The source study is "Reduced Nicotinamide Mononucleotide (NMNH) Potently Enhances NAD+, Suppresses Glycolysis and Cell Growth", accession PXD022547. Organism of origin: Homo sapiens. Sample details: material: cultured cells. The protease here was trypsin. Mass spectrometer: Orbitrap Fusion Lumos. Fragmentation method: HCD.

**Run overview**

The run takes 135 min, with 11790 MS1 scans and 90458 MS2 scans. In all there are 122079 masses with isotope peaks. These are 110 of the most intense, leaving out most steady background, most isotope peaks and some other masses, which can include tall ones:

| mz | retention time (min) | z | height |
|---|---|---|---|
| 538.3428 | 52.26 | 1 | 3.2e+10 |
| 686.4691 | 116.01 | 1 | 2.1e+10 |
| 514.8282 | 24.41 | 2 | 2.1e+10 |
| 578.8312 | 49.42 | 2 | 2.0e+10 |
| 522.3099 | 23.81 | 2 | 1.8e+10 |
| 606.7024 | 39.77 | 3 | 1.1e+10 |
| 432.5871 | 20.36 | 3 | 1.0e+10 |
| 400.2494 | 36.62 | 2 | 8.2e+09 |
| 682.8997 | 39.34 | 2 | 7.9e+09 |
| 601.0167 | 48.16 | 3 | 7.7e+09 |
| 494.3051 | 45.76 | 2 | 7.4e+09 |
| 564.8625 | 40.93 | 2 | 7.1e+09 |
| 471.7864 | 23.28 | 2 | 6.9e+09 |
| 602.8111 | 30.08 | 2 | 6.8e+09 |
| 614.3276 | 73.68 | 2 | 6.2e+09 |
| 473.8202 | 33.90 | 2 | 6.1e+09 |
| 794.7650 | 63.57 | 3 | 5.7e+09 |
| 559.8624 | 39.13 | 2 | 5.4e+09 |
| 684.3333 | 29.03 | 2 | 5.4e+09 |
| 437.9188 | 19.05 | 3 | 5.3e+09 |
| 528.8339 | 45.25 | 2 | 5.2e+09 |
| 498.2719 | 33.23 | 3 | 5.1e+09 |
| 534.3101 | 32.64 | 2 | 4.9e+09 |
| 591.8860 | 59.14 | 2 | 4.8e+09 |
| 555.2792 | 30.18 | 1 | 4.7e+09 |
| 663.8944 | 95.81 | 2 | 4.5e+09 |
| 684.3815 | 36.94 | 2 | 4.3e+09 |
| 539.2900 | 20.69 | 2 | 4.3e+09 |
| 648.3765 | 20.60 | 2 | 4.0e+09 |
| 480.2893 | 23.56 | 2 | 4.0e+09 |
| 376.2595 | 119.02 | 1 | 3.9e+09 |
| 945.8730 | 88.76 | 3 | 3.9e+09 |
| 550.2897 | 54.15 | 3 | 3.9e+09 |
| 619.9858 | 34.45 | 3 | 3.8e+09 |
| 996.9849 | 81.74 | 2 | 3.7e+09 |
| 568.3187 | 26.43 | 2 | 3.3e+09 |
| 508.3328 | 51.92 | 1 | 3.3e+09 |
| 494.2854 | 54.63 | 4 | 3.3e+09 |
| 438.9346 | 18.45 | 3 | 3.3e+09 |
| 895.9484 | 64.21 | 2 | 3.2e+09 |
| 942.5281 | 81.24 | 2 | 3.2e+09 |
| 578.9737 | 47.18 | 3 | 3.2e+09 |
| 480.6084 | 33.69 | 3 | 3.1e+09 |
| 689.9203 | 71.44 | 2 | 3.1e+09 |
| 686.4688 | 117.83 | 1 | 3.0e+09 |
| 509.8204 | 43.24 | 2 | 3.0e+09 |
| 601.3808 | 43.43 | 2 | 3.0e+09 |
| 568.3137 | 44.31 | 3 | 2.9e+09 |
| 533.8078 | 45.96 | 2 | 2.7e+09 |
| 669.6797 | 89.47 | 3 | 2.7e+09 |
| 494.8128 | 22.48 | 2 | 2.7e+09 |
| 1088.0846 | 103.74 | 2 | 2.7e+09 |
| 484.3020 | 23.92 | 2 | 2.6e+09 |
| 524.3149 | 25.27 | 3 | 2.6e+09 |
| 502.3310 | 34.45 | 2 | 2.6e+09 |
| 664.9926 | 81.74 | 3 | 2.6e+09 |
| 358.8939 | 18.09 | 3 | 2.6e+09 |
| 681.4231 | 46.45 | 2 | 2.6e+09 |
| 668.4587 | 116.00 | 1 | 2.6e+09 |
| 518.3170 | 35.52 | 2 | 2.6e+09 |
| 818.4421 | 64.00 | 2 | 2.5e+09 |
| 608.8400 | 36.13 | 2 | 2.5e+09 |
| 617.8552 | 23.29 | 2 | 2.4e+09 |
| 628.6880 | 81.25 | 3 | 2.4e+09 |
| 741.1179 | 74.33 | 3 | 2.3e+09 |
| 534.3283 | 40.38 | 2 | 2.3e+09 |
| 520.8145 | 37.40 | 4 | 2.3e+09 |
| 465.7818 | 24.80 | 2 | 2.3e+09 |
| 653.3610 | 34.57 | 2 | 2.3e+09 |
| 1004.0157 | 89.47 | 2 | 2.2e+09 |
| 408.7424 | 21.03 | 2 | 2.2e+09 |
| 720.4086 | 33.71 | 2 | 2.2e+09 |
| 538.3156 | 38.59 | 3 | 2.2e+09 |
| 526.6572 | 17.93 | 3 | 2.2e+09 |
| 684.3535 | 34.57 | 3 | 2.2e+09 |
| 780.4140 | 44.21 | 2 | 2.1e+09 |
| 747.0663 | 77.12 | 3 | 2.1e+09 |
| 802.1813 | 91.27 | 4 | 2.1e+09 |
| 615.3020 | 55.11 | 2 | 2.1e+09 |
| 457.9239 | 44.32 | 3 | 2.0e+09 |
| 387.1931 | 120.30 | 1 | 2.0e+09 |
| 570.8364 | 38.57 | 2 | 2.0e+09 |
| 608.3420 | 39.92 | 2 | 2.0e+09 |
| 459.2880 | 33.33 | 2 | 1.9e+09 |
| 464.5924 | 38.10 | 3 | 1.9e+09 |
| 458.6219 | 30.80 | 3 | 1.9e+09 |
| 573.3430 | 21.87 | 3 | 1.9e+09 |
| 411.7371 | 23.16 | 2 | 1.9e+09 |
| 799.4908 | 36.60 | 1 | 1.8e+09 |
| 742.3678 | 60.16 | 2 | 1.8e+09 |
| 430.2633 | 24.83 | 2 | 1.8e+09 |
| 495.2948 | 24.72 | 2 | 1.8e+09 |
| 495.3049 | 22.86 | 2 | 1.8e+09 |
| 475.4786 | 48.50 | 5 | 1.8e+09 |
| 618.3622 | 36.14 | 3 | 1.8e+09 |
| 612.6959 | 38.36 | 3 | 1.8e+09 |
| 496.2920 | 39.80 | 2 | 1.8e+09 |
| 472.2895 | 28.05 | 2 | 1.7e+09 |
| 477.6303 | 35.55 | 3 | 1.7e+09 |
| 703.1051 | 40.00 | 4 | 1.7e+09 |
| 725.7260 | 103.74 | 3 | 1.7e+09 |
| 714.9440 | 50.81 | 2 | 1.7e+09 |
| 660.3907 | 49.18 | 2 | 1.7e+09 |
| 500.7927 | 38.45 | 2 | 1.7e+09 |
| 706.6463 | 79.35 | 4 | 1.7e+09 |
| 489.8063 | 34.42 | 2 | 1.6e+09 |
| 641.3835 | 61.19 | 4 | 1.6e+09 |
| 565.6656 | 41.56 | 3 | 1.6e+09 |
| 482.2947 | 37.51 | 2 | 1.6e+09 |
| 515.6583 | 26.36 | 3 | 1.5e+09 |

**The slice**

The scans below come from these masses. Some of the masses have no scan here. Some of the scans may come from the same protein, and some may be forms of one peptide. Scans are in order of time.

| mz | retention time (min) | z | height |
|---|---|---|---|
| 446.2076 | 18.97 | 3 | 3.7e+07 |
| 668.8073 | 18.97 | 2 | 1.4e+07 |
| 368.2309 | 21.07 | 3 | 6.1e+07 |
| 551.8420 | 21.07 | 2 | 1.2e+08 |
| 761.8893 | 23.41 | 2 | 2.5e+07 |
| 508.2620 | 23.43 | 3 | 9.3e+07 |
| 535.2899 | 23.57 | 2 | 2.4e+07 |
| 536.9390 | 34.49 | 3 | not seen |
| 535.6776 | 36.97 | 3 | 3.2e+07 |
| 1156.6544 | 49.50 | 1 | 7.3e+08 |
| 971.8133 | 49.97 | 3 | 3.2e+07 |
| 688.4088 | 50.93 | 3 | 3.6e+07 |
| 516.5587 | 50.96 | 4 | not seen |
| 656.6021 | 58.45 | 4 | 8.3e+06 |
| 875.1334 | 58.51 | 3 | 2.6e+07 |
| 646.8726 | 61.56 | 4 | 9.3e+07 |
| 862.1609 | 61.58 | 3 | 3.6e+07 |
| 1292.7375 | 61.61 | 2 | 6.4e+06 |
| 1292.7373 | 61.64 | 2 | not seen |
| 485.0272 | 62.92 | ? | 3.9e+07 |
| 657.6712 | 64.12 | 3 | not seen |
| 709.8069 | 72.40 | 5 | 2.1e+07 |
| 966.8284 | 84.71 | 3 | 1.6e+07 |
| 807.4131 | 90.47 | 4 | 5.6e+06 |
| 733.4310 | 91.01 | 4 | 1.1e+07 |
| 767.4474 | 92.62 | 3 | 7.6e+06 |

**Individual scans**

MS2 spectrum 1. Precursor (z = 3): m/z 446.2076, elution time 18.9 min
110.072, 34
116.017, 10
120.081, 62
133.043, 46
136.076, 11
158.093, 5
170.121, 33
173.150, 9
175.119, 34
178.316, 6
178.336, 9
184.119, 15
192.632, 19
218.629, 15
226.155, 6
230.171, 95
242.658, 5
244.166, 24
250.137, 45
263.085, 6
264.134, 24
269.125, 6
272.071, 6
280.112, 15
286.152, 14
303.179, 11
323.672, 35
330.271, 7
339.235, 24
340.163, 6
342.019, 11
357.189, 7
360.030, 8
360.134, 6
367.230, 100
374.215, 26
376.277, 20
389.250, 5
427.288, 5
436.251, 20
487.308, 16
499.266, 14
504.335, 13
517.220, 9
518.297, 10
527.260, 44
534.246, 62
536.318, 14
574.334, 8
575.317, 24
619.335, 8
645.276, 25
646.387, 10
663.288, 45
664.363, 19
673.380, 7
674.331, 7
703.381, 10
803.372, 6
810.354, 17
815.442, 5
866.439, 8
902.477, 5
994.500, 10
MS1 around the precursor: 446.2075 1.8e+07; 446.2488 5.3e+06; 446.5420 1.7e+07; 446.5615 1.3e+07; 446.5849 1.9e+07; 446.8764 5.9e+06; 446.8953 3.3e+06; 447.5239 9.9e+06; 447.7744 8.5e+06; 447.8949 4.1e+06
Ions assigned: 175.119 [y1 +R], 303.179 [y2 +Q], 374.215 [y3 +A], 534.246 [y4 +C(+57.02)], 663.288 [y5 +E], 810.354 [y6 +F], 367.230 [b1 +(+229.16)-H], 184.119 [b1²⁺], 527.260 [b2 +C(+57.02)], 264.134 [b2²⁺], 674.331 [b3 +F], 803.372 [b4 +E], 158.093 [y1-NH3], 286.152 [y2-NH3], 357.189 [y3-NH3], 517.220 [y4-NH3], 645.276 [y5-H2O], 339.235 [a1], 499.266 [a2], 360.134 [internal C(+57.02)AQ], 110.072 [H immonium], 120.081 [F immonium], 133.043 [C(cam) immonium], 230.171 [cleaved tag]
Likeliest peptide: (+229.16)-HC(+57.02)FEC(+57.02)AQR - 99%
Protein: Arf-GAP domain and FG repeat-containing protein 2 (AGFG2, O95081)

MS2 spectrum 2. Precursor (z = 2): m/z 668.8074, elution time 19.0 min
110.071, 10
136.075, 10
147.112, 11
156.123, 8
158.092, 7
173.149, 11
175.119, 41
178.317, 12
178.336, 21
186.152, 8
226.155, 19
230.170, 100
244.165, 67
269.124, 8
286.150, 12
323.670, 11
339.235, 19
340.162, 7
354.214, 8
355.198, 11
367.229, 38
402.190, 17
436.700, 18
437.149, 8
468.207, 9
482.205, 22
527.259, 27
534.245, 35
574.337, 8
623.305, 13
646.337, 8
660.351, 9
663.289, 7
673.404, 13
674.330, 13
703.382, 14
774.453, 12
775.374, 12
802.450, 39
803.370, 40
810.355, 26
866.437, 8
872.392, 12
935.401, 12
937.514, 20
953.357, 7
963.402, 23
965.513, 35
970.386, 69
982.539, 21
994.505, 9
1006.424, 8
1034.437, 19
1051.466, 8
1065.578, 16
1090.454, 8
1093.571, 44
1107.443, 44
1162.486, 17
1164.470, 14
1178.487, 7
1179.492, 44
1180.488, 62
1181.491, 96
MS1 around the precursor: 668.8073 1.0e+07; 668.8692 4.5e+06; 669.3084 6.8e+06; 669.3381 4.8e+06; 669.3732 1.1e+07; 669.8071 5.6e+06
Same neutral mass as scan 1, in a different charge state and at about the same time. Shared peaks include scan 1's b1, b2, b3, b4, y1, y4, y5 and y6.
Ions assigned: 175.119 [y1 +R], 534.245 [y4 +C(+57.02)AQ], 663.289 [y5 +E], 810.355 [y6 +F], 970.386 [y7 +C(+57.02)], 367.229 [b1 +(+229.16)-H], 527.259 [b2 +C(+57.02)], 674.330 [b3 +F], 803.370 [b4 +E], 402.190 [b4²⁺], 963.402 [b5 +C(+57.02)], 482.205 [b5²⁺], 1034.437 [b6 +A], 1162.486 [b7 +Q], 158.092 [y1-NH3], 286.150 [y2-NH3], 953.357 [y7-NH3], 339.235 [a1], 646.337 [a3], 775.374 [a4], 935.401 [a5], 437.149 [internal C(+57.02)FE], 110.071 [H immonium], 230.170 [cleaved tag]
Likeliest peptide: (+229.16)-HC(+57.02)FEC(+57.02)AQR - 99%
Protein: Arf-GAP domain and FG repeat-containing protein 2 (AGFG2, O95081)

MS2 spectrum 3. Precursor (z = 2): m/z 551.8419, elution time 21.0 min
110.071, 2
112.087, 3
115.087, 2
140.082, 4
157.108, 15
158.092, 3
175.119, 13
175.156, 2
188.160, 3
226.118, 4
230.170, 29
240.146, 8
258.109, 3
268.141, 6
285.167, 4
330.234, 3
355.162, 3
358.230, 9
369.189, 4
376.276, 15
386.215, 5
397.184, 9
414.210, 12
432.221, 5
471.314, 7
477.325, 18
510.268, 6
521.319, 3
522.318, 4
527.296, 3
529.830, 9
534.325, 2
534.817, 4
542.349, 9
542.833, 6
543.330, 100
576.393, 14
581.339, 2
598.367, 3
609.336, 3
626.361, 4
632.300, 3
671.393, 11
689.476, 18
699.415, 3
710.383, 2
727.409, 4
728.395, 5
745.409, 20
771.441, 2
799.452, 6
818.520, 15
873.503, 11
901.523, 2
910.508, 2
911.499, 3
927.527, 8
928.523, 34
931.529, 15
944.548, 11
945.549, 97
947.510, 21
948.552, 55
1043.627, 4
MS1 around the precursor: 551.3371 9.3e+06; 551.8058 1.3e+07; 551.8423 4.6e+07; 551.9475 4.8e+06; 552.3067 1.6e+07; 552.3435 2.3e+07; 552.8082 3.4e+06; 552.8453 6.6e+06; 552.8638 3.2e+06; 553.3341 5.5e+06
Ions assigned: 376.276 [y1 +K(+229.16)], 477.325 [y2 +T], 576.393 [y3 +V], 689.476 [y4 +L], 818.520 [y5 +E], 285.167 [b2 +RQ], 414.210 [b3 +E], 527.296 [b4 +L], 626.361 [b5 +V], 727.409 [b6 +T], 268.141 [b2-NH3], 397.184 [b3-NH3], 510.268 [b4-NH3], 609.336 [b5-NH3], 710.383 [b6-NH3], 386.215 [a3], 598.367 [a5], 699.415 [a6], 542.833 [parent-H2O²⁺], 543.330 [parent-NH3²⁺], 112.087 [R-NH3 immonium], 230.170 [cleaved tag]
Likeliest peptide: RQELVTK(+229.16) - 98%
Protein: Dolichyl-diphosphooligosaccharide--protein glycosyltransferase subunit 1 (RPN1, P04843)

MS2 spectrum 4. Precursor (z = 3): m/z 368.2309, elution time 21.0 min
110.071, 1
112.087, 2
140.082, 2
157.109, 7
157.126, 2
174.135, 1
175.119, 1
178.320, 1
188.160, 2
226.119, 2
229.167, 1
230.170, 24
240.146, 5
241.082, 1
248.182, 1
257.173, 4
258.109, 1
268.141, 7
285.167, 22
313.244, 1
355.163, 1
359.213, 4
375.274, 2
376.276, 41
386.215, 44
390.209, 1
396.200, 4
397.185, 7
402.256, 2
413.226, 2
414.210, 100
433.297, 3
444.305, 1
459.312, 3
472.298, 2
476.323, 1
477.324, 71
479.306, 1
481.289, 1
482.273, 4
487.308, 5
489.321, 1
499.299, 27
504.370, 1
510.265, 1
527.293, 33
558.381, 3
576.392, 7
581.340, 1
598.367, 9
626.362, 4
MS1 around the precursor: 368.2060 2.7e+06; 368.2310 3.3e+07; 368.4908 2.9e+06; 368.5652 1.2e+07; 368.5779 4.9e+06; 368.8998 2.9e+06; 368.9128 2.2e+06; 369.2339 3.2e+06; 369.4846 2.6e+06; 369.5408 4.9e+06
The same neutral mass as scan 3, in a different charge state and at about the same time. The peaks in common include that scan's b2, b3, b4, b5, y1, y2 and y3.
Ions assigned: 376.276 [y1 +K(+229.16)], 477.324 [y2 +T], 576.392 [y3 +V], 285.167 [b2 +RQ], 414.210 [b3 +E], 527.293 [b4 +L], 626.362 [b5 +V], 459.312 [y2-H2O], 558.381 [y3-H2O], 268.141 [b2-NH3], 396.200 [b3-H2O], 397.185 [b3-NH3], 510.265 [b4-NH3], 257.173 [a2], 386.215 [a3], 499.299 [a4], 598.367 [a5], 258.109 [internal QE], 112.087 [R-NH3 immonium], 230.170 [cleaved tag]
Likeliest peptide: RQELVTK(+229.16) - 99%
Protein: Dolichyl-diphosphooligosaccharide--protein glycosyltransferase subunit 1 (RPN1, P04843)

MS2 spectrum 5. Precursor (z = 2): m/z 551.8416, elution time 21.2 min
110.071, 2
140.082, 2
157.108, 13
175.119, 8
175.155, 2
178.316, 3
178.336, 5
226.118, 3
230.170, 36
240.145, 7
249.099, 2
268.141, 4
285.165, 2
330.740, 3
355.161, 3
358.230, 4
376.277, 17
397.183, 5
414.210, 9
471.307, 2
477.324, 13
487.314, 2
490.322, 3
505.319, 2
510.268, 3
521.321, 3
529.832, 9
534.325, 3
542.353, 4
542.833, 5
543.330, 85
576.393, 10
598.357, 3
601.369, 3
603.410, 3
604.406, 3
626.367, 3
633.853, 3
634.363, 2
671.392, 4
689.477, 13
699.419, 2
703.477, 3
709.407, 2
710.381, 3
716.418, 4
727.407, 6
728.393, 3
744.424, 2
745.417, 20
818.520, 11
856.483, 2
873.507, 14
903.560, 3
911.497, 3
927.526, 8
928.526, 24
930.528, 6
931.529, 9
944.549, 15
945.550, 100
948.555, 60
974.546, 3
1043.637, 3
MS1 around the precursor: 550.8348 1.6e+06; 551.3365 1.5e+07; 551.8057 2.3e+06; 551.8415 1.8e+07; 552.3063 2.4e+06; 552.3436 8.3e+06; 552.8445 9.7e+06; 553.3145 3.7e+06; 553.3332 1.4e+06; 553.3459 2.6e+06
Same precursor as scan 3 and at about the same time. Recurring here: scan 3's b3, b5, b6, y1, y2, y3, y4 and y5.
Ions assigned: 376.277 [y1 +K(+229.16)], 477.324 [y2 +T], 576.393 [y3 +V], 689.477 [y4 +L], 818.520 [y5 +E], 285.165 [b2 +RQ], 414.210 [b3 +E], 626.367 [b5 +LV], 727.407 [b6 +T], 268.141 [b2-NH3], 397.183 [b3-NH3], 510.268 [b4-NH3], 709.407 [b6-H2O], 710.381 [b6-NH3], 699.419 [a6], 542.833 [parent-H2O²⁺], 543.330 [parent-NH3²⁺], 230.170 [cleaved tag]
Likeliest peptide: RQELVTK(+229.16) - 98%
Protein: Dolichyl-diphosphooligosaccharide--protein glycosyltransferase subunit 1 (RPN1, P04843)

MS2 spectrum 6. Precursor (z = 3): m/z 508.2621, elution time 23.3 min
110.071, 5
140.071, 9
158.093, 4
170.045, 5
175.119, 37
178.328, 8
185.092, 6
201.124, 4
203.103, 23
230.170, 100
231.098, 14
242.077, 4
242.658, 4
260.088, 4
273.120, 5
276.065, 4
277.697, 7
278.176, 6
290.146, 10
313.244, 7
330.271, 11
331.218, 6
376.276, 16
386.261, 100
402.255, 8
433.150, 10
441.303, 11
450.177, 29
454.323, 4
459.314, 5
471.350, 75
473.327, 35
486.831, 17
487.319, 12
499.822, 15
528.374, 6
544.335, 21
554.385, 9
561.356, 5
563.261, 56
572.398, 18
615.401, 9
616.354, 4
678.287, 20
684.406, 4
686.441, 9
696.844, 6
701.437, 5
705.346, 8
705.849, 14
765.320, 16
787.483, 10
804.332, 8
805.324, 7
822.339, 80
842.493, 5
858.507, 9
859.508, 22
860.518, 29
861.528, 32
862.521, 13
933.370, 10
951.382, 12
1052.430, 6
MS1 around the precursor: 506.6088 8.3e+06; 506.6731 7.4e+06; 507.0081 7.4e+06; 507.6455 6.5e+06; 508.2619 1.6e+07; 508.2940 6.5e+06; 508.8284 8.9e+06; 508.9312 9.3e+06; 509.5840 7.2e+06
Ions assigned: 175.119 [y1 +R], 290.146 [y2 +D], 450.177 [y3 +C(+57.02)], 563.261 [y4 +L], 678.287 [y5 +D], 765.320 [y6 +S], 822.339 [y7 +G], 951.382 [y8 +E], 1052.430 [y9 +T], 705.346 [y10²⁺ +K(+229.16)], 471.350 [b2 +LK(+229.16)], 572.398 [b3 +T], 701.437 [b4 +E], 158.093 [y1-NH3], 273.120 [y2-NH3], 433.150 [y3-NH3], 804.332 [y7-H2O], 933.370 [y8-H2O], 454.323 [b2-NH3], 554.385 [b3-H2O], 277.697 [b3-H2O²⁺], 203.103 [internal TE-CO], 231.098 [internal TE], 242.077 [internal GSD-H2O], 260.088 [internal GSD], 276.065 [internal C(+57.02)D], 441.303 [internal K(+229.16)T-H2O], 459.314 [internal K(+229.16)T], 230.170 [cleaved tag], 705.849 [y10²⁺ isotope]
Likeliest peptide: LK(+229.16)TEGSDLC(+57.02)DR - 99%
Protein: Dolichyl-diphosphooligosaccharide--protein glycosyltransferase subunit 1 (RPN1, P04843)

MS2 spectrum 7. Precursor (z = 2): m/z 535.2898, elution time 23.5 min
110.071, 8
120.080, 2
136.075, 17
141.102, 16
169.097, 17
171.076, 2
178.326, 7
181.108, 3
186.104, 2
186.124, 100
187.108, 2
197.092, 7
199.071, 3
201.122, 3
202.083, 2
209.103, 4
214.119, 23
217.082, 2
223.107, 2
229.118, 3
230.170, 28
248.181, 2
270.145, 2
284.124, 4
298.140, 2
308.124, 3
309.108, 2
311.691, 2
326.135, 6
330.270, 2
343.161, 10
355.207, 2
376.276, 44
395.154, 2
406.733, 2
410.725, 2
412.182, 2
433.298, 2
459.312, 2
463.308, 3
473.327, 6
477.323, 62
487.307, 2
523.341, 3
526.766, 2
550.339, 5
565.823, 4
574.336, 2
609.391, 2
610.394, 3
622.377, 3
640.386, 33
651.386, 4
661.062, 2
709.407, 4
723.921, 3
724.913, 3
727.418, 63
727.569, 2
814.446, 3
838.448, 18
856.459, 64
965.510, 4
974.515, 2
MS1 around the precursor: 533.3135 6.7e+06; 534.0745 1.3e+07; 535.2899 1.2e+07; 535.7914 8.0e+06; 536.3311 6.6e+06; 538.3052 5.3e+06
Ions assigned: 376.276 [y1 +K(+229.16)], 477.323 [y2 +T], 640.386 [y3 +Y], 727.418 [y4 +S], 856.459 [y5 +E], 214.119 [b2 +NV], 343.161 [b3 +E], 459.312 [y2-H2O], 622.377 [y3-H2O], 709.407 [y4-H2O], 355.207 [y4-H2O²⁺], 838.448 [y5-H2O], 197.092 [b2-NH3], 326.135 [b3-NH3], 412.182 [b4-H2O], 186.124 [a2], 199.071 [internal ES-H2O], 201.122 [internal VE-CO], 217.082 [internal ES], 229.118 [internal VE], 136.075 [Y immonium], 230.170 [cleaved tag]
Likeliest peptide: NVESYTK(+229.16) - 99%
Protein: Dolichyl-diphosphooligosaccharide--protein glycosyltransferase subunit 1 (RPN1, P04843)

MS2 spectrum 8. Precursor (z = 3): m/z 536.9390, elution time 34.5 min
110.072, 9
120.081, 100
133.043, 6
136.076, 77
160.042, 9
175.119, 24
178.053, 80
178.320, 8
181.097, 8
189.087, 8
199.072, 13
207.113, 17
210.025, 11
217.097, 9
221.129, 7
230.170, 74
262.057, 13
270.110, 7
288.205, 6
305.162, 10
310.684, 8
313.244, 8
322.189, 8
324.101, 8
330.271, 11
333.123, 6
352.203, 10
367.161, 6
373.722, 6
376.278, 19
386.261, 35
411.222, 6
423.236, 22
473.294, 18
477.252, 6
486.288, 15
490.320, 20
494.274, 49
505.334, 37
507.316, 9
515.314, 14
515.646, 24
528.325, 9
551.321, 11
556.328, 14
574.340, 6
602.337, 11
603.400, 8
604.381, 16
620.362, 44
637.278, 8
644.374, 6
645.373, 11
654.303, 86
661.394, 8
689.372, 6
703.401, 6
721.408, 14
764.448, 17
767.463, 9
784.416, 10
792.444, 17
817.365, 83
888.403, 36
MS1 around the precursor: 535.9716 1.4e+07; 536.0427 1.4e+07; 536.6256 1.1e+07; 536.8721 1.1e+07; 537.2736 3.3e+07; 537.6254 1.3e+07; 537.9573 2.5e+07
Ions assigned: 175.119 [y1 +R], 322.189 [y2 +F], 423.236 [y3 +T], 494.274 [y4 +A], 654.303 [y5 +C(+57.02)], 817.365 [y6 +Y], 888.403 [y7 +A], 505.334 [b2 +FK(+229.16)], 620.362 [b3 +D], 310.684 [b3²⁺], 721.408 [b4 +T], 792.444 [b5 +A], 305.162 [y2-NH3], 637.278 [y5-NH3], 703.401 [b4-H2O], 352.203 [b4-H2O²⁺], 764.448 [a5], 324.101 [internal YC(+57.02)], 333.123 [internal C(+57.02)AT], 473.294 [internal K(+229.16)D], 556.328 [internal K(+229.16)DT-H2O], 574.340 [internal K(+229.16)DT], 645.373 [internal K(+229.16)DTA], 120.081 [F immonium], 133.043 [C(cam) immonium], 136.076 [Y immonium], 230.170 [cleaved tag]
Likeliest peptide: FK(+229.16)DTAYC(+57.02)ATFR - 99%
Protein: U3 small nucleolar RNA-associated protein 15 homolog (UTP15, Q8TED0)

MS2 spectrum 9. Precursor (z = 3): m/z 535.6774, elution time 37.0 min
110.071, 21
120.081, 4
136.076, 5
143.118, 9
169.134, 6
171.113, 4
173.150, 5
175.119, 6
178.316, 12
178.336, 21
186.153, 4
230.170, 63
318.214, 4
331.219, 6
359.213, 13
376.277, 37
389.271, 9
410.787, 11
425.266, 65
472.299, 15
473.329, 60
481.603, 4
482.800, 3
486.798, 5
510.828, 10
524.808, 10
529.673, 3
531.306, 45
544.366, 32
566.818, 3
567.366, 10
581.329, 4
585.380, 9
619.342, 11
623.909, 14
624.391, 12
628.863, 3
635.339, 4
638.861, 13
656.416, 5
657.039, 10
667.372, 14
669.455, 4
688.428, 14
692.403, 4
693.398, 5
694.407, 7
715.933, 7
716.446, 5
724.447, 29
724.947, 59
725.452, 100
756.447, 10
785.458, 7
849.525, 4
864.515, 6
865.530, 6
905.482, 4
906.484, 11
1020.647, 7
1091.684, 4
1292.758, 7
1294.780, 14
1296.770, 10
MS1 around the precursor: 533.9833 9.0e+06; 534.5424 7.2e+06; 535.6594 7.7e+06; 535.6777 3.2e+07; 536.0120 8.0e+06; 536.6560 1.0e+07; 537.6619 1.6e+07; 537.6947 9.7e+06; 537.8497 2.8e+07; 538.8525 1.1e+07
Ions assigned: 376.277 [y1 +K(+229.16)], 410.787 [y3²⁺ +SK(+229.16)], 1020.647 [y5 +AE], 510.828 [y5²⁺], 567.366 [y6²⁺ +I], 623.909 [y7²⁺ +L], 359.213 [b1 +(+229.16)-E], 472.299 [b2 +L], 585.380 [b3 +I], 656.416 [b4 +A], 785.458 [b5 +E], 331.219 [a1], 529.673 [parent-H2O³⁺], 230.170 [cleaved tag]
Likeliest peptide: (+229.16)-ELIAESK(+229.16)K(+229.16) - 99%
Protein: G-patch domain and KOW motifs-containing protein (GPKOW, Q92917)

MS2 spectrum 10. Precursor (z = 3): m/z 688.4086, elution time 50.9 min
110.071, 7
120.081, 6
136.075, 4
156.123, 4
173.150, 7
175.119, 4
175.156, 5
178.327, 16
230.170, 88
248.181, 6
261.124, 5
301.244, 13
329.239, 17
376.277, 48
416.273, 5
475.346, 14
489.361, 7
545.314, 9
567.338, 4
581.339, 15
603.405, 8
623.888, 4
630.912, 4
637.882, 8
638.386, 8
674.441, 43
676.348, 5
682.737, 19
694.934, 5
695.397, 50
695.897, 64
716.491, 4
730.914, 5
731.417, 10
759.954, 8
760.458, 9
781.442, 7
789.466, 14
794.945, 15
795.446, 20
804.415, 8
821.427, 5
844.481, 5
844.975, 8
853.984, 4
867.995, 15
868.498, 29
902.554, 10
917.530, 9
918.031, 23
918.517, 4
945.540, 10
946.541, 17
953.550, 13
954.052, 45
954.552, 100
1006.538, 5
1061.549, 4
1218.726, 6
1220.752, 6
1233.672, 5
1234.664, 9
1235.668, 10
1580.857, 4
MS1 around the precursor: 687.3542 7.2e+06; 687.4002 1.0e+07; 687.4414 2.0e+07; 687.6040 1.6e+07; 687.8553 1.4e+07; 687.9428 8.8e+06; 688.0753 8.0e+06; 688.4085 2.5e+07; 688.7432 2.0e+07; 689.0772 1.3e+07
Ions assigned: 376.277 [y1 +K(+229.16)], 475.346 [y2 +V], 603.405 [y3 +Q], 674.441 [y4 +A], 789.466 [y5 +D], 902.554 [y6 +L], 759.954 [y9²⁺ +MQK(+229.16)], 867.995 [y11²⁺ +SE], 329.239 [b1 +(+229.16)-V], 416.273 [b2 +S], 545.314 [b3 +E], 804.415 [b5 +MQ], 581.339 [b6²⁺ +K(+229.16)], 637.882 [b7²⁺ +L], 695.397 [b8²⁺ +D], 730.914 [b9²⁺ +A], 794.945 [b10²⁺ +Q], 844.481 [b11²⁺ +V], 301.244 [a1], 682.737 [parent-NH3³⁺], 230.170 [cleaved tag], 638.386 [b7²⁺ isotope], 695.897 [b8²⁺ isotope], 760.458 [y9²⁺ isotope], 795.446 [b10²⁺ isotope], 844.975 [b11²⁺ isotope], 868.498 [y11²⁺ isotope]
Likeliest peptide: (+229.16)-VSEMQK(+229.16)LDAQVK(+229.16) - 99%
Protein: Dolichyl-diphosphooligosaccharide--protein glycosyltransferase subunit 1 (RPN1, P04843)

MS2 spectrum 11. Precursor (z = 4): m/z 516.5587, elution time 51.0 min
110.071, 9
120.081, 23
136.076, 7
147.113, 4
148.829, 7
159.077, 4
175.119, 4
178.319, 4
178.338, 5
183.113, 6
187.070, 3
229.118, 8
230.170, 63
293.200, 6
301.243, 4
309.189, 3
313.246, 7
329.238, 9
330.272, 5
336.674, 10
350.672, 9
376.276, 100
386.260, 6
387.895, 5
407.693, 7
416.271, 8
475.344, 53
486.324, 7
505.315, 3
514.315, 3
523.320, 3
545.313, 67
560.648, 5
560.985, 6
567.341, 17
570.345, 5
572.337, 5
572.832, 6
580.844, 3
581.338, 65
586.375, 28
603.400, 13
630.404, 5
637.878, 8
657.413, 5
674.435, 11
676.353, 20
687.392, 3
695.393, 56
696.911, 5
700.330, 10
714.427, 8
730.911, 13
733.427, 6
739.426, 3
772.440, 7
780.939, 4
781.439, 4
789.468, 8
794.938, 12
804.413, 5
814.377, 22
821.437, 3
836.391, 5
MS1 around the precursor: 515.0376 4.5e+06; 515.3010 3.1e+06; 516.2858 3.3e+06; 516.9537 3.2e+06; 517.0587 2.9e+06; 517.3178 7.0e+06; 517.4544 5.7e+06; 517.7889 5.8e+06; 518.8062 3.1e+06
Same neutral mass as scan 10, in a different charge state and at about the same time. Recurring here: that scan's b8²⁺, b9²⁺, b10²⁺, y1, y2, y3, y4 and y5.
Ions assigned: 376.276 [y1 +K(+229.16)], 475.344 [y2 +V], 603.400 [y3 +Q], 674.435 [y4 +A], 789.468 [y5 +D], 630.404 [y7²⁺ +K(+229.16)L], 329.238 [b1 +(+229.16)-V], 416.271 [b2 +S], 545.313 [b3 +E], 676.353 [b4 +M], 804.413 [b5 +Q], 581.338 [b6²⁺ +K(+229.16)], 637.878 [b7²⁺ +L], 695.393 [b8²⁺ +D], 730.911 [b9²⁺ +A], 794.938 [b10²⁺ +Q], 586.375 [y3-NH3], 657.413 [y4-NH3], 772.440 [y5-NH3], 572.337 [b6-H2O²⁺], 572.832 [b6-NH3²⁺], 301.243 [a1], 159.077 [internal DA-CO], 187.070 [internal DA], 229.118 [internal LD], 486.324 [internal QK(+229.16)], 230.170 [cleaved tag]
Likeliest peptide: (+229.16)-VSEMQK(+229.16)LDAQVK(+229.16) - 99%
Protein: Dolichyl-diphosphooligosaccharide--protein glycosyltransferase subunit 1 (RPN1, P04843)

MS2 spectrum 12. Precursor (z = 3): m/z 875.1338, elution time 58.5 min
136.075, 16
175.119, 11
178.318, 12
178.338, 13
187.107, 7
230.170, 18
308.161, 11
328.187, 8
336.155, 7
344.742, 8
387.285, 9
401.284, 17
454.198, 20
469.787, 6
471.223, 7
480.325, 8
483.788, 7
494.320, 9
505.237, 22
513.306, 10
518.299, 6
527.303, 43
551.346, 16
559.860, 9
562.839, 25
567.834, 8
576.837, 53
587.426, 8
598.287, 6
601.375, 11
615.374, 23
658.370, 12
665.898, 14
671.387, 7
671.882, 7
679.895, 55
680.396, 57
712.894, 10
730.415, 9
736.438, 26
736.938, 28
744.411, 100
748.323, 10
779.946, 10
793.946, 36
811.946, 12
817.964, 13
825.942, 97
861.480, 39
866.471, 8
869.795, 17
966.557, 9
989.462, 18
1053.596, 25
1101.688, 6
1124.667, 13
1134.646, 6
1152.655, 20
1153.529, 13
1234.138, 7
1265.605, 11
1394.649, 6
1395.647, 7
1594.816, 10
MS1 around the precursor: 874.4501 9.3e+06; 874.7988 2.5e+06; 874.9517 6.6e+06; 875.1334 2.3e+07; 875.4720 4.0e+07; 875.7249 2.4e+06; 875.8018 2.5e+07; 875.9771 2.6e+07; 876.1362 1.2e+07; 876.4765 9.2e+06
Ions assigned: 175.119 [y1 +R], 505.237 [y4 +NSE], 748.323 [y6 +QD], 989.462 [y8 +IQ], 1265.605 [y10 +LY], 1394.649 [y11 +E], 587.426 [b1 +(+229.16)-K(+229.16)], 344.742 [b2²⁺ +T], 401.284 [b3²⁺ +L], 494.320 [b4²⁺ +W], 1101.688 [b5 +N], 551.346 [b5²⁺], 615.374 [b6²⁺ +Q], 679.895 [b7²⁺ +E], 736.438 [b8²⁺ +L], 817.964 [b9²⁺ +Y], 671.387 [b7-NH3²⁺], 518.299 [internal LYIQ], 136.075 [Y immonium], 230.170 [cleaved tag], 680.396 [b7²⁺ isotope], 736.938 [b8²⁺ isotope], 1395.647 [y11 isotope]
Likeliest peptide: (+229.16)-K(+229.16)TLWNQELYIQQDNSER - 99%
Protein: G-patch domain and KOW motifs-containing protein (GPKOW, Q92917)

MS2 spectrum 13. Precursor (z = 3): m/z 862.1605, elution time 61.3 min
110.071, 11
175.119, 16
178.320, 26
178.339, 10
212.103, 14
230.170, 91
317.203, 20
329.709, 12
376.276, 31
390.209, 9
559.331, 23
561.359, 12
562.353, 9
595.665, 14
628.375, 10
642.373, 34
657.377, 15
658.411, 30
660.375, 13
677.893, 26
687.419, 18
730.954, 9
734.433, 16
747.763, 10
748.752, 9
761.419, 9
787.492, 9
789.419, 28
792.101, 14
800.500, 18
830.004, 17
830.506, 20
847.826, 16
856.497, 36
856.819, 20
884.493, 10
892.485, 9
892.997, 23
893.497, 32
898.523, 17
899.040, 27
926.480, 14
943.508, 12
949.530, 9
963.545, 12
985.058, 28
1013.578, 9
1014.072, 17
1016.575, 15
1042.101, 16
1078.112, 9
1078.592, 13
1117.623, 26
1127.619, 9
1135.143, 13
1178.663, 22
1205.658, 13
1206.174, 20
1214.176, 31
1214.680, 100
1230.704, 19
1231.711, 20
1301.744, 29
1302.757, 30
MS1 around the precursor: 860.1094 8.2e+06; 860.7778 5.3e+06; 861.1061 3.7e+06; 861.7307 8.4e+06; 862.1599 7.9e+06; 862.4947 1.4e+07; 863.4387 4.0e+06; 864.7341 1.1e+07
Ions assigned: 175.119 [y1 +R], 390.209 [y3 +QS], 687.419 [y6 +ALL], 800.500 [y7 +I], 1016.575 [y9 +SE], 1117.623 [y10 +T], 1230.704 [y11 +L], 1301.744 [y12 +A], 830.004 [y13²⁺ +K(+229.16)], 1013.578 [y16²⁺ +TEH], 1078.112 [y17²⁺ +E], 317.203 [b1 +(+229.16)-S], 559.331 [b3 +LE], 660.375 [b4 +T], 789.419 [b5 +E], 926.480 [b6 +H], 642.373 [b7²⁺ +K(+229.16)], 677.893 [b8²⁺ +A], 734.433 [b9²⁺ +L], 892.997 [b12²⁺ +TSE], 949.530 [b13²⁺ +I], 985.058 [b14²⁺ +A], 884.493 [b12-NH3²⁺], 856.497 [parent-NH3³⁺], 110.071 [H immonium], 230.170 [cleaved tag], 830.506 [y13²⁺ isotope], 893.497 [b12²⁺ isotope], 1014.072 [y16²⁺ isotope], 1231.711 [y11 isotope], 1302.757 [y12 isotope]
Likeliest peptide: (+229.16)-SLETEHK(+229.16)ALTSEIALLQSR - 99%
Protein: Dolichyl-diphosphooligosaccharide--protein glycosyltransferase subunit 1 (RPN1, P04843)

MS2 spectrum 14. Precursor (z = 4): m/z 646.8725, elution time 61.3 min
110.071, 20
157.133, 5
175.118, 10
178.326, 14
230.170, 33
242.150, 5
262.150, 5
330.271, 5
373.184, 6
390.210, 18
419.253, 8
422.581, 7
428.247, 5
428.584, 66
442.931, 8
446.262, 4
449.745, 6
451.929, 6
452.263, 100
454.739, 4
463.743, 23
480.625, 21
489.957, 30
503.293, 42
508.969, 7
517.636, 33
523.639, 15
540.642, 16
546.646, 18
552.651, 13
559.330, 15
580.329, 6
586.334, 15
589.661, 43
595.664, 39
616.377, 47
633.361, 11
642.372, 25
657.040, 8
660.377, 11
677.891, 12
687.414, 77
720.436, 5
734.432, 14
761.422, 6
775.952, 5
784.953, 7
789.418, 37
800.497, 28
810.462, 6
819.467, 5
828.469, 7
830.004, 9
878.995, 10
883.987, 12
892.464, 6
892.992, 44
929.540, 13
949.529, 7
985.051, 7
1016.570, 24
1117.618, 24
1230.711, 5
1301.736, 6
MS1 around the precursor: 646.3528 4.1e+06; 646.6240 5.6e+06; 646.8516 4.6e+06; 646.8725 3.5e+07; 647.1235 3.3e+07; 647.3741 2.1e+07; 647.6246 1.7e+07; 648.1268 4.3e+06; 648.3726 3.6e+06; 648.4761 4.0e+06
The same neutral mass as scan 13, at another charge and at about the same time. Shared peaks include that scan's y3, y6, y7, y9, y10, y11, y12 and y13²⁺.
Ions assigned: 175.118 [y1 +R], 262.150 [y2 +S], 390.210 [y3 +Q], 503.293 [y4 +L], 616.377 [y5 +L], 687.414 [y6 +A], 800.497 [y7 +I], 929.540 [y8 +E], 1016.570 [y9 +S], 1117.618 [y10 +T], 1230.711 [y11 +L], 1301.736 [y12 +A], 830.004 [y13²⁺ +K(+229.16)], 559.330 [b3 +(+229.16)-SLE], 660.377 [b4 +T], 789.418 [b5 +E], 463.743 [b6²⁺ +H], 642.372 [b7²⁺ +K(+229.16)], 428.584 [b7³⁺], 677.891 [b8²⁺ +A], 452.263 [b8³⁺], 734.432 [b9²⁺ +L], 489.957 [b9³⁺], 784.953 [b10²⁺ +T], 523.639 [b10³⁺], 828.469 [b11²⁺ +S], 552.651 [b11³⁺], 892.992 [b12²⁺ +E], 595.664 [b12³⁺], 949.529 [b13²⁺ +I], 633.361 [b13³⁺], 985.051 [b14²⁺ +A], 657.040 [b14³⁺], 373.184 [y3-NH3], 454.739 [b6-H2O²⁺], 775.952 [b10-H2O²⁺], 819.467 [b11-H2O²⁺], 883.987 [b12-H2O²⁺], 761.422 [a5], 242.150 [internal LQ], 110.071 [H immonium], 230.170 [cleaved tag]
Likeliest peptide: (+229.16)-SLETEHK(+229.16)ALTSEIALLQSR - 99%
Protein: Dolichyl-diphosphooligosaccharide--protein glycosyltransferase subunit 1 (RPN1, P04843)

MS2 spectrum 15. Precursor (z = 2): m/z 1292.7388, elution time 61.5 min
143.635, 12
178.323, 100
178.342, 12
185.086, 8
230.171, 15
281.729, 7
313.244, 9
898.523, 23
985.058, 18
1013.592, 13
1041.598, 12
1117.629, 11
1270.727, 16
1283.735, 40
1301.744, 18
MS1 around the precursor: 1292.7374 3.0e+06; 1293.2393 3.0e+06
The same neutral mass as scan 14, in a different charge state and at about the same time. The peaks in common include that scan's b14²⁺, y10 and y12.
Ions assigned: 1117.629 [y10], 1301.744 [y12 +AL], 898.523 [y14²⁺ +HK(+229.16)], 1013.592 [y16²⁺ +TE], 1283.735 [b7], 985.058 [b14²⁺], 1041.598 [b15²⁺ +L], 230.171 [cleaved tag]
Likeliest peptide: (+229.16)-SLETEHK(+229.16)ALTSEIALLQSR - 90%
Protein: Dolichyl-diphosphooligosaccharide--protein glycosyltransferase subunit 1 (RPN1, P04843)

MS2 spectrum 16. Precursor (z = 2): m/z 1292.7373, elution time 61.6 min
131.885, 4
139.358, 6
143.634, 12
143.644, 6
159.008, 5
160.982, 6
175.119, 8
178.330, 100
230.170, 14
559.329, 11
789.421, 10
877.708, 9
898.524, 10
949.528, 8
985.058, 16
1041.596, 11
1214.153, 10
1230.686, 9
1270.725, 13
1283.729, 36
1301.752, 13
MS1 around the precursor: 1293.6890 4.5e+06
The same neutral mass as scan 13, at another charge and at about the same time. Recurring here: scan 13's b3, b5, b13²⁺, b14²⁺, y1, y11 and y12.
Ions assigned: 175.119 [y1 +R], 1230.686 [y11], 1301.752 [y12 +A], 898.524 [y14²⁺ +HK(+229.16)], 559.329 [b3 +(+229.16)-SLE], 789.421 [b5 +TE], 1283.729 [b7 +HK(+229.16)], 949.528 [b13²⁺], 985.058 [b14²⁺ +A], 1041.596 [b15²⁺ +L], 230.170 [cleaved tag]
Likeliest peptide: (+229.16)-SLETEHK(+229.16)ALTSEIALLQSR - 90%
Protein: Dolichyl-diphosphooligosaccharide--protein glycosyltransferase subunit 1 (RPN1, P04843)

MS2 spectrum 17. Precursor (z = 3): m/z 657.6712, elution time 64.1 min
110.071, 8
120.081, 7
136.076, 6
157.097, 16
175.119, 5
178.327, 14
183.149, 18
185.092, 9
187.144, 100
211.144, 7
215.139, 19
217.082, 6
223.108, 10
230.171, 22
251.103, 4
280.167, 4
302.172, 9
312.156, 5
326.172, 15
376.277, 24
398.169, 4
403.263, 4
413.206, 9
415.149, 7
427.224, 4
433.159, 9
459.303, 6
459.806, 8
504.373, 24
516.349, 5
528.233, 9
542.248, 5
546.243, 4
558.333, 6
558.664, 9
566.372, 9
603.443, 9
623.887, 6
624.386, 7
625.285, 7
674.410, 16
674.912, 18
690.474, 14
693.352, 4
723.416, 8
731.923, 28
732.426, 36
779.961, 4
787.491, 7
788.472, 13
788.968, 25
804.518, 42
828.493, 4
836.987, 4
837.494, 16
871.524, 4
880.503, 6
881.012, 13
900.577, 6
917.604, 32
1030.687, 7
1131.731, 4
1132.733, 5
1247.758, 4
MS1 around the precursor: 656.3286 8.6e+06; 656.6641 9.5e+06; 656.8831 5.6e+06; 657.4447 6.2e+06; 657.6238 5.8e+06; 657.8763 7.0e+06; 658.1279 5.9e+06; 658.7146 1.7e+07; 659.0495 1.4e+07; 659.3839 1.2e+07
Ions assigned: no assignments
Likeliest peptide: not identified

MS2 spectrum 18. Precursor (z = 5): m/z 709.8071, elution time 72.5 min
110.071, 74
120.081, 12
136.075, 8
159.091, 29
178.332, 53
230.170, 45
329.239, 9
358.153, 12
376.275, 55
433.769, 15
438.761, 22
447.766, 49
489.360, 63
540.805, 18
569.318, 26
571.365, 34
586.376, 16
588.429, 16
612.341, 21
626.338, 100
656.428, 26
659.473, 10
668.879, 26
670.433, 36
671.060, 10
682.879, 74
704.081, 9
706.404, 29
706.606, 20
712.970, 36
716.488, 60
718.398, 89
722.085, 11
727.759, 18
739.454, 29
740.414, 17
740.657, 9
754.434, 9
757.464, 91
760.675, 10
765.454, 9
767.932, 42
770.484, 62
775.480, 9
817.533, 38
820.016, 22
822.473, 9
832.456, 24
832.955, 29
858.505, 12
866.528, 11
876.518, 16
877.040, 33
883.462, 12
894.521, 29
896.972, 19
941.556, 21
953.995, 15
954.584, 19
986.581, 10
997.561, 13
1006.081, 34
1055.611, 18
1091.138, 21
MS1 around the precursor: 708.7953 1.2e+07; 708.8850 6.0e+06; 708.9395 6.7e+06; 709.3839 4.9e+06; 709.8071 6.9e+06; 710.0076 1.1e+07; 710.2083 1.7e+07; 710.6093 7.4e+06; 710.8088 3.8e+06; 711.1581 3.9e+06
Ions assigned: 376.275 [y1 +K(+229.16)], 489.360 [y2 +L], 588.429 [y3 +V], 716.488 [y5 +GA], 817.533 [y6 +T], 954.584 [y7 +H], 656.428 [y8²⁺ +K(+229.16)], 712.970 [y9²⁺ +L], 770.484 [y10²⁺ +D], 820.016 [y11²⁺ +V], 877.040 [y12²⁺ +N], 941.556 [y13²⁺ +E], 1006.081 [y14²⁺ +E], 671.060 [y14³⁺], 1055.611 [y15²⁺ +V], 704.081 [y15³⁺], 1091.138 [y16²⁺ +A], 727.759 [y16³⁺], 765.454 [y17³⁺ +I], 822.473 [y19³⁺ +GN], 329.239 [b1 +(+229.16)-V], 571.365 [b3 +IE], 670.433 [b4 +V], 757.464 [b5 +S], 894.521 [b6 +H], 447.766 [b6²⁺], 540.805 [b7²⁺ +W], 569.318 [b8²⁺ +G], 626.338 [b9²⁺ +N], 682.879 [b10²⁺ +I], 718.398 [b11²⁺ +A], 767.932 [b12²⁺ +V], 832.456 [b13²⁺ +E], 896.972 [b14²⁺ +E], 953.995 [b15²⁺ +N], 997.561 [y14-NH3²⁺], 739.454 [b5-H2O], 876.518 [b6-H2O], 438.761 [b6-H2O²⁺], 866.528 [a6], 706.404 [parent-NH3⁵⁺], 358.153 [internal WGN], 586.376 [internal DLK(+229.16)], 110.071 [H immonium], 159.091 [W immonium], 230.170 [cleaved tag], 706.606 [parent-NH3⁵⁺ isotope], 832.955 [b13²⁺ isotope]
Likeliest peptide: (+229.16)-VIEVSHWGNIAVEENVDLK(+229.16)HTGAVLK(+229.16) - 99%
Protein: Dolichyl-diphosphooligosaccharide--protein glycosyltransferase subunit 1 (RPN1, P04843)

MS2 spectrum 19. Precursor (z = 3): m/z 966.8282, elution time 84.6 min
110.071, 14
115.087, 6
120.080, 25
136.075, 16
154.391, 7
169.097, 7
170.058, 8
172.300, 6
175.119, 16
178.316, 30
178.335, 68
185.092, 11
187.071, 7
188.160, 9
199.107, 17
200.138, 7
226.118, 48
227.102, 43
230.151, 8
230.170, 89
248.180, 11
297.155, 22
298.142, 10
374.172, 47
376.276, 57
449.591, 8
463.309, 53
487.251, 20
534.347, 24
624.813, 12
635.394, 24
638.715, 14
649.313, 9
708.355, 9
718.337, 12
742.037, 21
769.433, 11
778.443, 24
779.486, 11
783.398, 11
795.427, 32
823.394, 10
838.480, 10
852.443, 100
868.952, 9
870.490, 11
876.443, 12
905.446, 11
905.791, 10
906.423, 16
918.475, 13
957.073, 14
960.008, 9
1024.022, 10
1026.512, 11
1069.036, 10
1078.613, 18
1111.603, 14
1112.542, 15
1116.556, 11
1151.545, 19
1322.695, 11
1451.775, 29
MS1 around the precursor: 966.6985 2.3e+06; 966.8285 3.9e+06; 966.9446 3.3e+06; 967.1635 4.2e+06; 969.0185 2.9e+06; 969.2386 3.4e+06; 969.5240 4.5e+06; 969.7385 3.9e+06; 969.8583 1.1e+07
Ions assigned: 376.276 [y1 +K(+229.16)], 463.309 [y2 +S], 534.347 [y3 +A], 635.394 [y4 +T], 795.427 [y5 +C(+57.02)], 852.443 [y6 +G], 1078.613 [y8 +IL], 1451.775 [y11 +PEF], 199.107 [b2 +TP], 649.313 [b6], 823.394 [b8 +SS], 1151.545 [b11 +TLN], 718.337 [b7-H2O], 906.423 [b9-H2O], 297.155 [internal PQA], 298.142 [internal APE], 374.172 [internal PEF], 487.251 [internal PEFI], 120.080 [F immonium], 136.075 [Y immonium], 230.170 [cleaved tag]
Likeliest peptide: TPSYSISSTLNPQAPEFILGC(+57.02)TASK(+229.16) - 99%
Protein: Ubiquitin carboxyl-terminal hydrolase 10 (USP10, Q14694)

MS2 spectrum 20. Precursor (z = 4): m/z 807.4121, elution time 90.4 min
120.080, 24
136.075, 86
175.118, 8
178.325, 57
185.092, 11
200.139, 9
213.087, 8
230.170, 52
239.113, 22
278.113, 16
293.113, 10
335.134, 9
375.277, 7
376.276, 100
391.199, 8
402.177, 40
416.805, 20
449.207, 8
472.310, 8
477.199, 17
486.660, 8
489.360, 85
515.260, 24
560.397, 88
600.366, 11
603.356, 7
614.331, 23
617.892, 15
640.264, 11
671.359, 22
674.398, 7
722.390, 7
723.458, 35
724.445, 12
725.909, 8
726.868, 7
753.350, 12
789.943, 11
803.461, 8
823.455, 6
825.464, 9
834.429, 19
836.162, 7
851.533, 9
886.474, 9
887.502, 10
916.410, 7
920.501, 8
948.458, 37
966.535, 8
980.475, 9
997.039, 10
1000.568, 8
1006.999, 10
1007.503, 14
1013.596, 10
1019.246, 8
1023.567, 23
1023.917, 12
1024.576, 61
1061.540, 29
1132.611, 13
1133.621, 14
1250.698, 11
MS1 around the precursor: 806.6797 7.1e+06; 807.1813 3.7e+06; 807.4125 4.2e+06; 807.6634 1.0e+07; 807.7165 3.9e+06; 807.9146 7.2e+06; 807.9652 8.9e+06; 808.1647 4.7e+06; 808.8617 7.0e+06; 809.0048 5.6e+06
Ions assigned: 376.276 [y1 +K(+229.16)], 489.360 [y2 +L], 560.397 [y3 +A], 723.458 [y4 +Y], 851.533 [y5 +Q], 966.535 [y6 +D], 1023.567 [y7 +G], 1250.698 [y9 +NL], 239.113 [b2 +TH], 402.177 [b3 +Y], 515.260 [b4 +I], 614.331 [b5 +V], 671.359 [b6 +G], 948.458 [b8 +YN], 1061.540 [b9 +L], 980.475 [b16-NH3²⁺], 185.092 [internal PS], 278.113 [internal YN], 293.113 [internal YE], 335.134 [internal GYN], 391.199 [internal YNL], 477.199 [internal PSYE], 640.264 [internal PSYEY], 753.350 [internal PSYEYL], 136.075 [Y immonium], 230.170 [cleaved tag]
Likeliest peptide: THYIVGYNLPSYEYLYNLGDQYALK(+229.16) - 99%
Protein: Dolichyl-diphosphooligosaccharide--protein glycosyltransferase subunit 1 (RPN1, P04843)

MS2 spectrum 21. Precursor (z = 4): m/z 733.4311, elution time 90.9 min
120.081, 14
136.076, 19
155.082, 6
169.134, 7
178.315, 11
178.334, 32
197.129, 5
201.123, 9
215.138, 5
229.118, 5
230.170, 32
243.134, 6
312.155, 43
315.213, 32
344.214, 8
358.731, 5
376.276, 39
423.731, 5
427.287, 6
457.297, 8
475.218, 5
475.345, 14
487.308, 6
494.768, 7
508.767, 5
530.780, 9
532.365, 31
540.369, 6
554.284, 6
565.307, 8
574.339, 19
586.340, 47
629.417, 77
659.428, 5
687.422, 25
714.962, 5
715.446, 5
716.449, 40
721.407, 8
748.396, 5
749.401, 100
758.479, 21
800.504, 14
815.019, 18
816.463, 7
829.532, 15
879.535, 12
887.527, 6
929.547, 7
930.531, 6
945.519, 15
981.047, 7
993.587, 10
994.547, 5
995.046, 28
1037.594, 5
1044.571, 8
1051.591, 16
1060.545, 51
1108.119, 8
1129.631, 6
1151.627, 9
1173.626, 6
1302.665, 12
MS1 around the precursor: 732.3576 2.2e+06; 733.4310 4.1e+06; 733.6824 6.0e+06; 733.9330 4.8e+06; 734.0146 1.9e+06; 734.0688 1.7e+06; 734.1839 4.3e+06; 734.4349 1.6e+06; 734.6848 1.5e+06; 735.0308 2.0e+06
Ions assigned: 376.276 [y1 +K(+229.16)], 475.345 [y2 +V], 532.365 [y3 +G], 629.417 [y4 +P], 315.213 [y4²⁺], 716.449 [y5 +S], 358.731 [y5²⁺], 829.532 [y6 +L], 714.962 [y9²⁺ +K(+229.16)EL], 758.479 [y10²⁺ +S], 815.019 [y11²⁺ +I], 879.535 [y12²⁺ +E], 993.587 [y14²⁺ +DL], 344.214 [b1 +(+229.16)-N], 457.297 [b2 +I], 586.340 [b3 +E], 749.401 [b4 +Y], 945.519 [b6 +PV], 1060.545 [b7 +D], 1173.626 [b8 +L], 1302.665 [b9 +E], 930.531 [b12²⁺ +ISK(+229.16)], 995.046 [b13²⁺ +E], 1051.591 [b14²⁺ +L], 1108.119 [b15²⁺ +L], 721.407 [a4], 155.082 [internal PG], 169.134 [internal PV-CO], 197.129 [internal PV], 201.123 [internal IS], 215.138 [internal IE-CO], 229.118 [internal DL], 243.134 [internal IE], 312.155 [internal PVD], 475.218 [internal YPVD], 487.308 [internal K(+229.16)E], 554.284 [internal PVDLE], 574.339 [internal SK(+229.16)E], 687.422 [internal EISK(+229.16)], 136.076 [Y immonium], 230.170 [cleaved tag]
Likeliest peptide: (+229.16)-NIEYPVDLEISK(+229.16)ELLSPGVK(+229.16) - 99%
Protein: Ubiquitin carboxyl-terminal hydrolase 10 (USP10, Q14694)

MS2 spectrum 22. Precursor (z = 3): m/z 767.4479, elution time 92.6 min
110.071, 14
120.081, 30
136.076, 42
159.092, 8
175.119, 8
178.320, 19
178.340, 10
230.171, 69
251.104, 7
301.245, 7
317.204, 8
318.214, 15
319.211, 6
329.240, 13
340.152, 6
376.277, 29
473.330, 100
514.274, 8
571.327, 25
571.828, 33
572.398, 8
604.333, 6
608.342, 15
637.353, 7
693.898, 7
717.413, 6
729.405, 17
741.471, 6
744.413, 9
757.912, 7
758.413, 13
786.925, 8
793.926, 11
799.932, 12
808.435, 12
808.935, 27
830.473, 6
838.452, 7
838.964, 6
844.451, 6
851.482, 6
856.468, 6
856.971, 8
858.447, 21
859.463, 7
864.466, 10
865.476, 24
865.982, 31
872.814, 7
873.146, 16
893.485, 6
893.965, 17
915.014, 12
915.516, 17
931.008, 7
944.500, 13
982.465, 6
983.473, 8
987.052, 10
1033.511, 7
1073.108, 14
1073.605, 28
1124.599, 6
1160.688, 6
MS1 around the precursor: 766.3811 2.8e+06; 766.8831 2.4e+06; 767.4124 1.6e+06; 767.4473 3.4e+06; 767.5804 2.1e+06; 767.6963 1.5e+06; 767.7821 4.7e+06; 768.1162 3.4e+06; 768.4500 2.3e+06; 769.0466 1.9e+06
Ions assigned: 376.277 [y1 +K(+229.16)], 473.330 [y2 +P], 572.398 [y3 +V], 329.240 [b1 +(+229.16)-V], 741.471 [b5], 571.327 [b8²⁺ +RED], 757.912 [b11²⁺ +MLE], 808.435 [b12²⁺ +T], 856.971 [y13-NH3²⁺], 856.468 [b13-NH3²⁺], 301.245 [a1], 230.171 [cleaved tag], 571.828 [b8²⁺ isotope], 758.413 [b11²⁺ isotope]
Likeliest peptide: (+229.16)-VLEGLREDMLETLVPK(+229.16) - 99%
Protein: G-patch domain and KOW motifs-containing protein (GPKOW, Q92917)

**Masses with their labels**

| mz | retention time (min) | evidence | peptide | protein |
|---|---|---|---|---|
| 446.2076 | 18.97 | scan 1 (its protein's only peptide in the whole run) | (+229.16)-HC(+57.02)FEC(+57.02)AQR | AGFG2 (rests on one peptide) |
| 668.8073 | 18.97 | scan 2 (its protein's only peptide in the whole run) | (+229.16)-HC(+57.02)FEC(+57.02)AQR | AGFG2 (rests on one peptide) |
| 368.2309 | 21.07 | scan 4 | RQELVTK(+229.16) | RPN1 |
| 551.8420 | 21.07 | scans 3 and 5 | RQELVTK(+229.16) | RPN1 |
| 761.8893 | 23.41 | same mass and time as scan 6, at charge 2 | LK(+229.16)TEGSDLC(+57.02)DR | RPN1 |
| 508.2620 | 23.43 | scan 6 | LK(+229.16)TEGSDLC(+57.02)DR | RPN1 |
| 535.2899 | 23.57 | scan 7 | NVESYTK(+229.16) | RPN1 |
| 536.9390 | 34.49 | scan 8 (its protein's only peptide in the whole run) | FK(+229.16)DTAYC(+57.02)ATFR | UTP15 (rests on one peptide) |
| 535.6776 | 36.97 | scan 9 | (+229.16)-ELIAESK(+229.16)K(+229.16) | GPKOW |
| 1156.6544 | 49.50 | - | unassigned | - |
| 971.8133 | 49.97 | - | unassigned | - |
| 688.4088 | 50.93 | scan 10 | (+229.16)-VSEMQK(+229.16)LDAQVK(+229.16) | RPN1 |
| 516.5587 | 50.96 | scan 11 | (+229.16)-VSEMQK(+229.16)LDAQVK(+229.16) | RPN1 |
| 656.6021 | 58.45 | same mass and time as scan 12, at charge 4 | (+229.16)-K(+229.16)TLWNQELYIQQDNSER | GPKOW |
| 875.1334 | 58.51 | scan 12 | (+229.16)-K(+229.16)TLWNQELYIQQDNSER | GPKOW |
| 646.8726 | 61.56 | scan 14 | (+229.16)-SLETEHK(+229.16)ALTSEIALLQSR | RPN1 |
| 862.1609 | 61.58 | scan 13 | (+229.16)-SLETEHK(+229.16)ALTSEIALLQSR | RPN1 |
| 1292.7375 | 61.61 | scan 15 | (+229.16)-SLETEHK(+229.16)ALTSEIALLQSR | RPN1 |
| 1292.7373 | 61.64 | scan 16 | (+229.16)-SLETEHK(+229.16)ALTSEIALLQSR | RPN1 |
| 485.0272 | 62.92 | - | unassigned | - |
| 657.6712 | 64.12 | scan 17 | unassigned | - |
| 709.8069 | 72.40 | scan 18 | (+229.16)-VIEVSHWGNIAVEENVDLK(+229.16)HTGAVLK(+229.16) | RPN1 |
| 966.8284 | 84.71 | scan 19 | TPSYSISSTLNPQAPEFILGC(+57.02)TASK(+229.16) | USP10 |
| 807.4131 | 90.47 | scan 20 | THYIVGYNLPSYEYLYNLGDQYALK(+229.16) | RPN1 |
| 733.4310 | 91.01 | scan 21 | (+229.16)-NIEYPVDLEISK(+229.16)ELLSPGVK(+229.16) | USP10 |
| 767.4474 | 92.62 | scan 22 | (+229.16)-VLEGLREDMLETLVPK(+229.16) | GPKOW |

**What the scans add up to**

- Scans 3, 4, 5, 6, 7, 10, 11, 13, 14, 15, 16, 18 and 20: 7 peptides of Dolichyl-diphosphooligosaccharide--protein glycosyltransferase subunit 1 (RPN1, P04843). These scans cover residues 181-187, 233-258, 328-352, 518-559 and 593-599 of its 607 residues.
- Scans 9, 12 and 22: 3 peptides of G-patch domain and KOW motifs-containing protein (GPKOW, Q92917). These scans cover residues 107-114, 315-331 and 401-416 of its 476 residues.
- Scans 19 and 21: 2 peptides of Ubiquitin carboxyl-terminal hydrolase 10 (USP10, Q14694). These scans cover residues 74-98 and 703-722 of its 798 residues.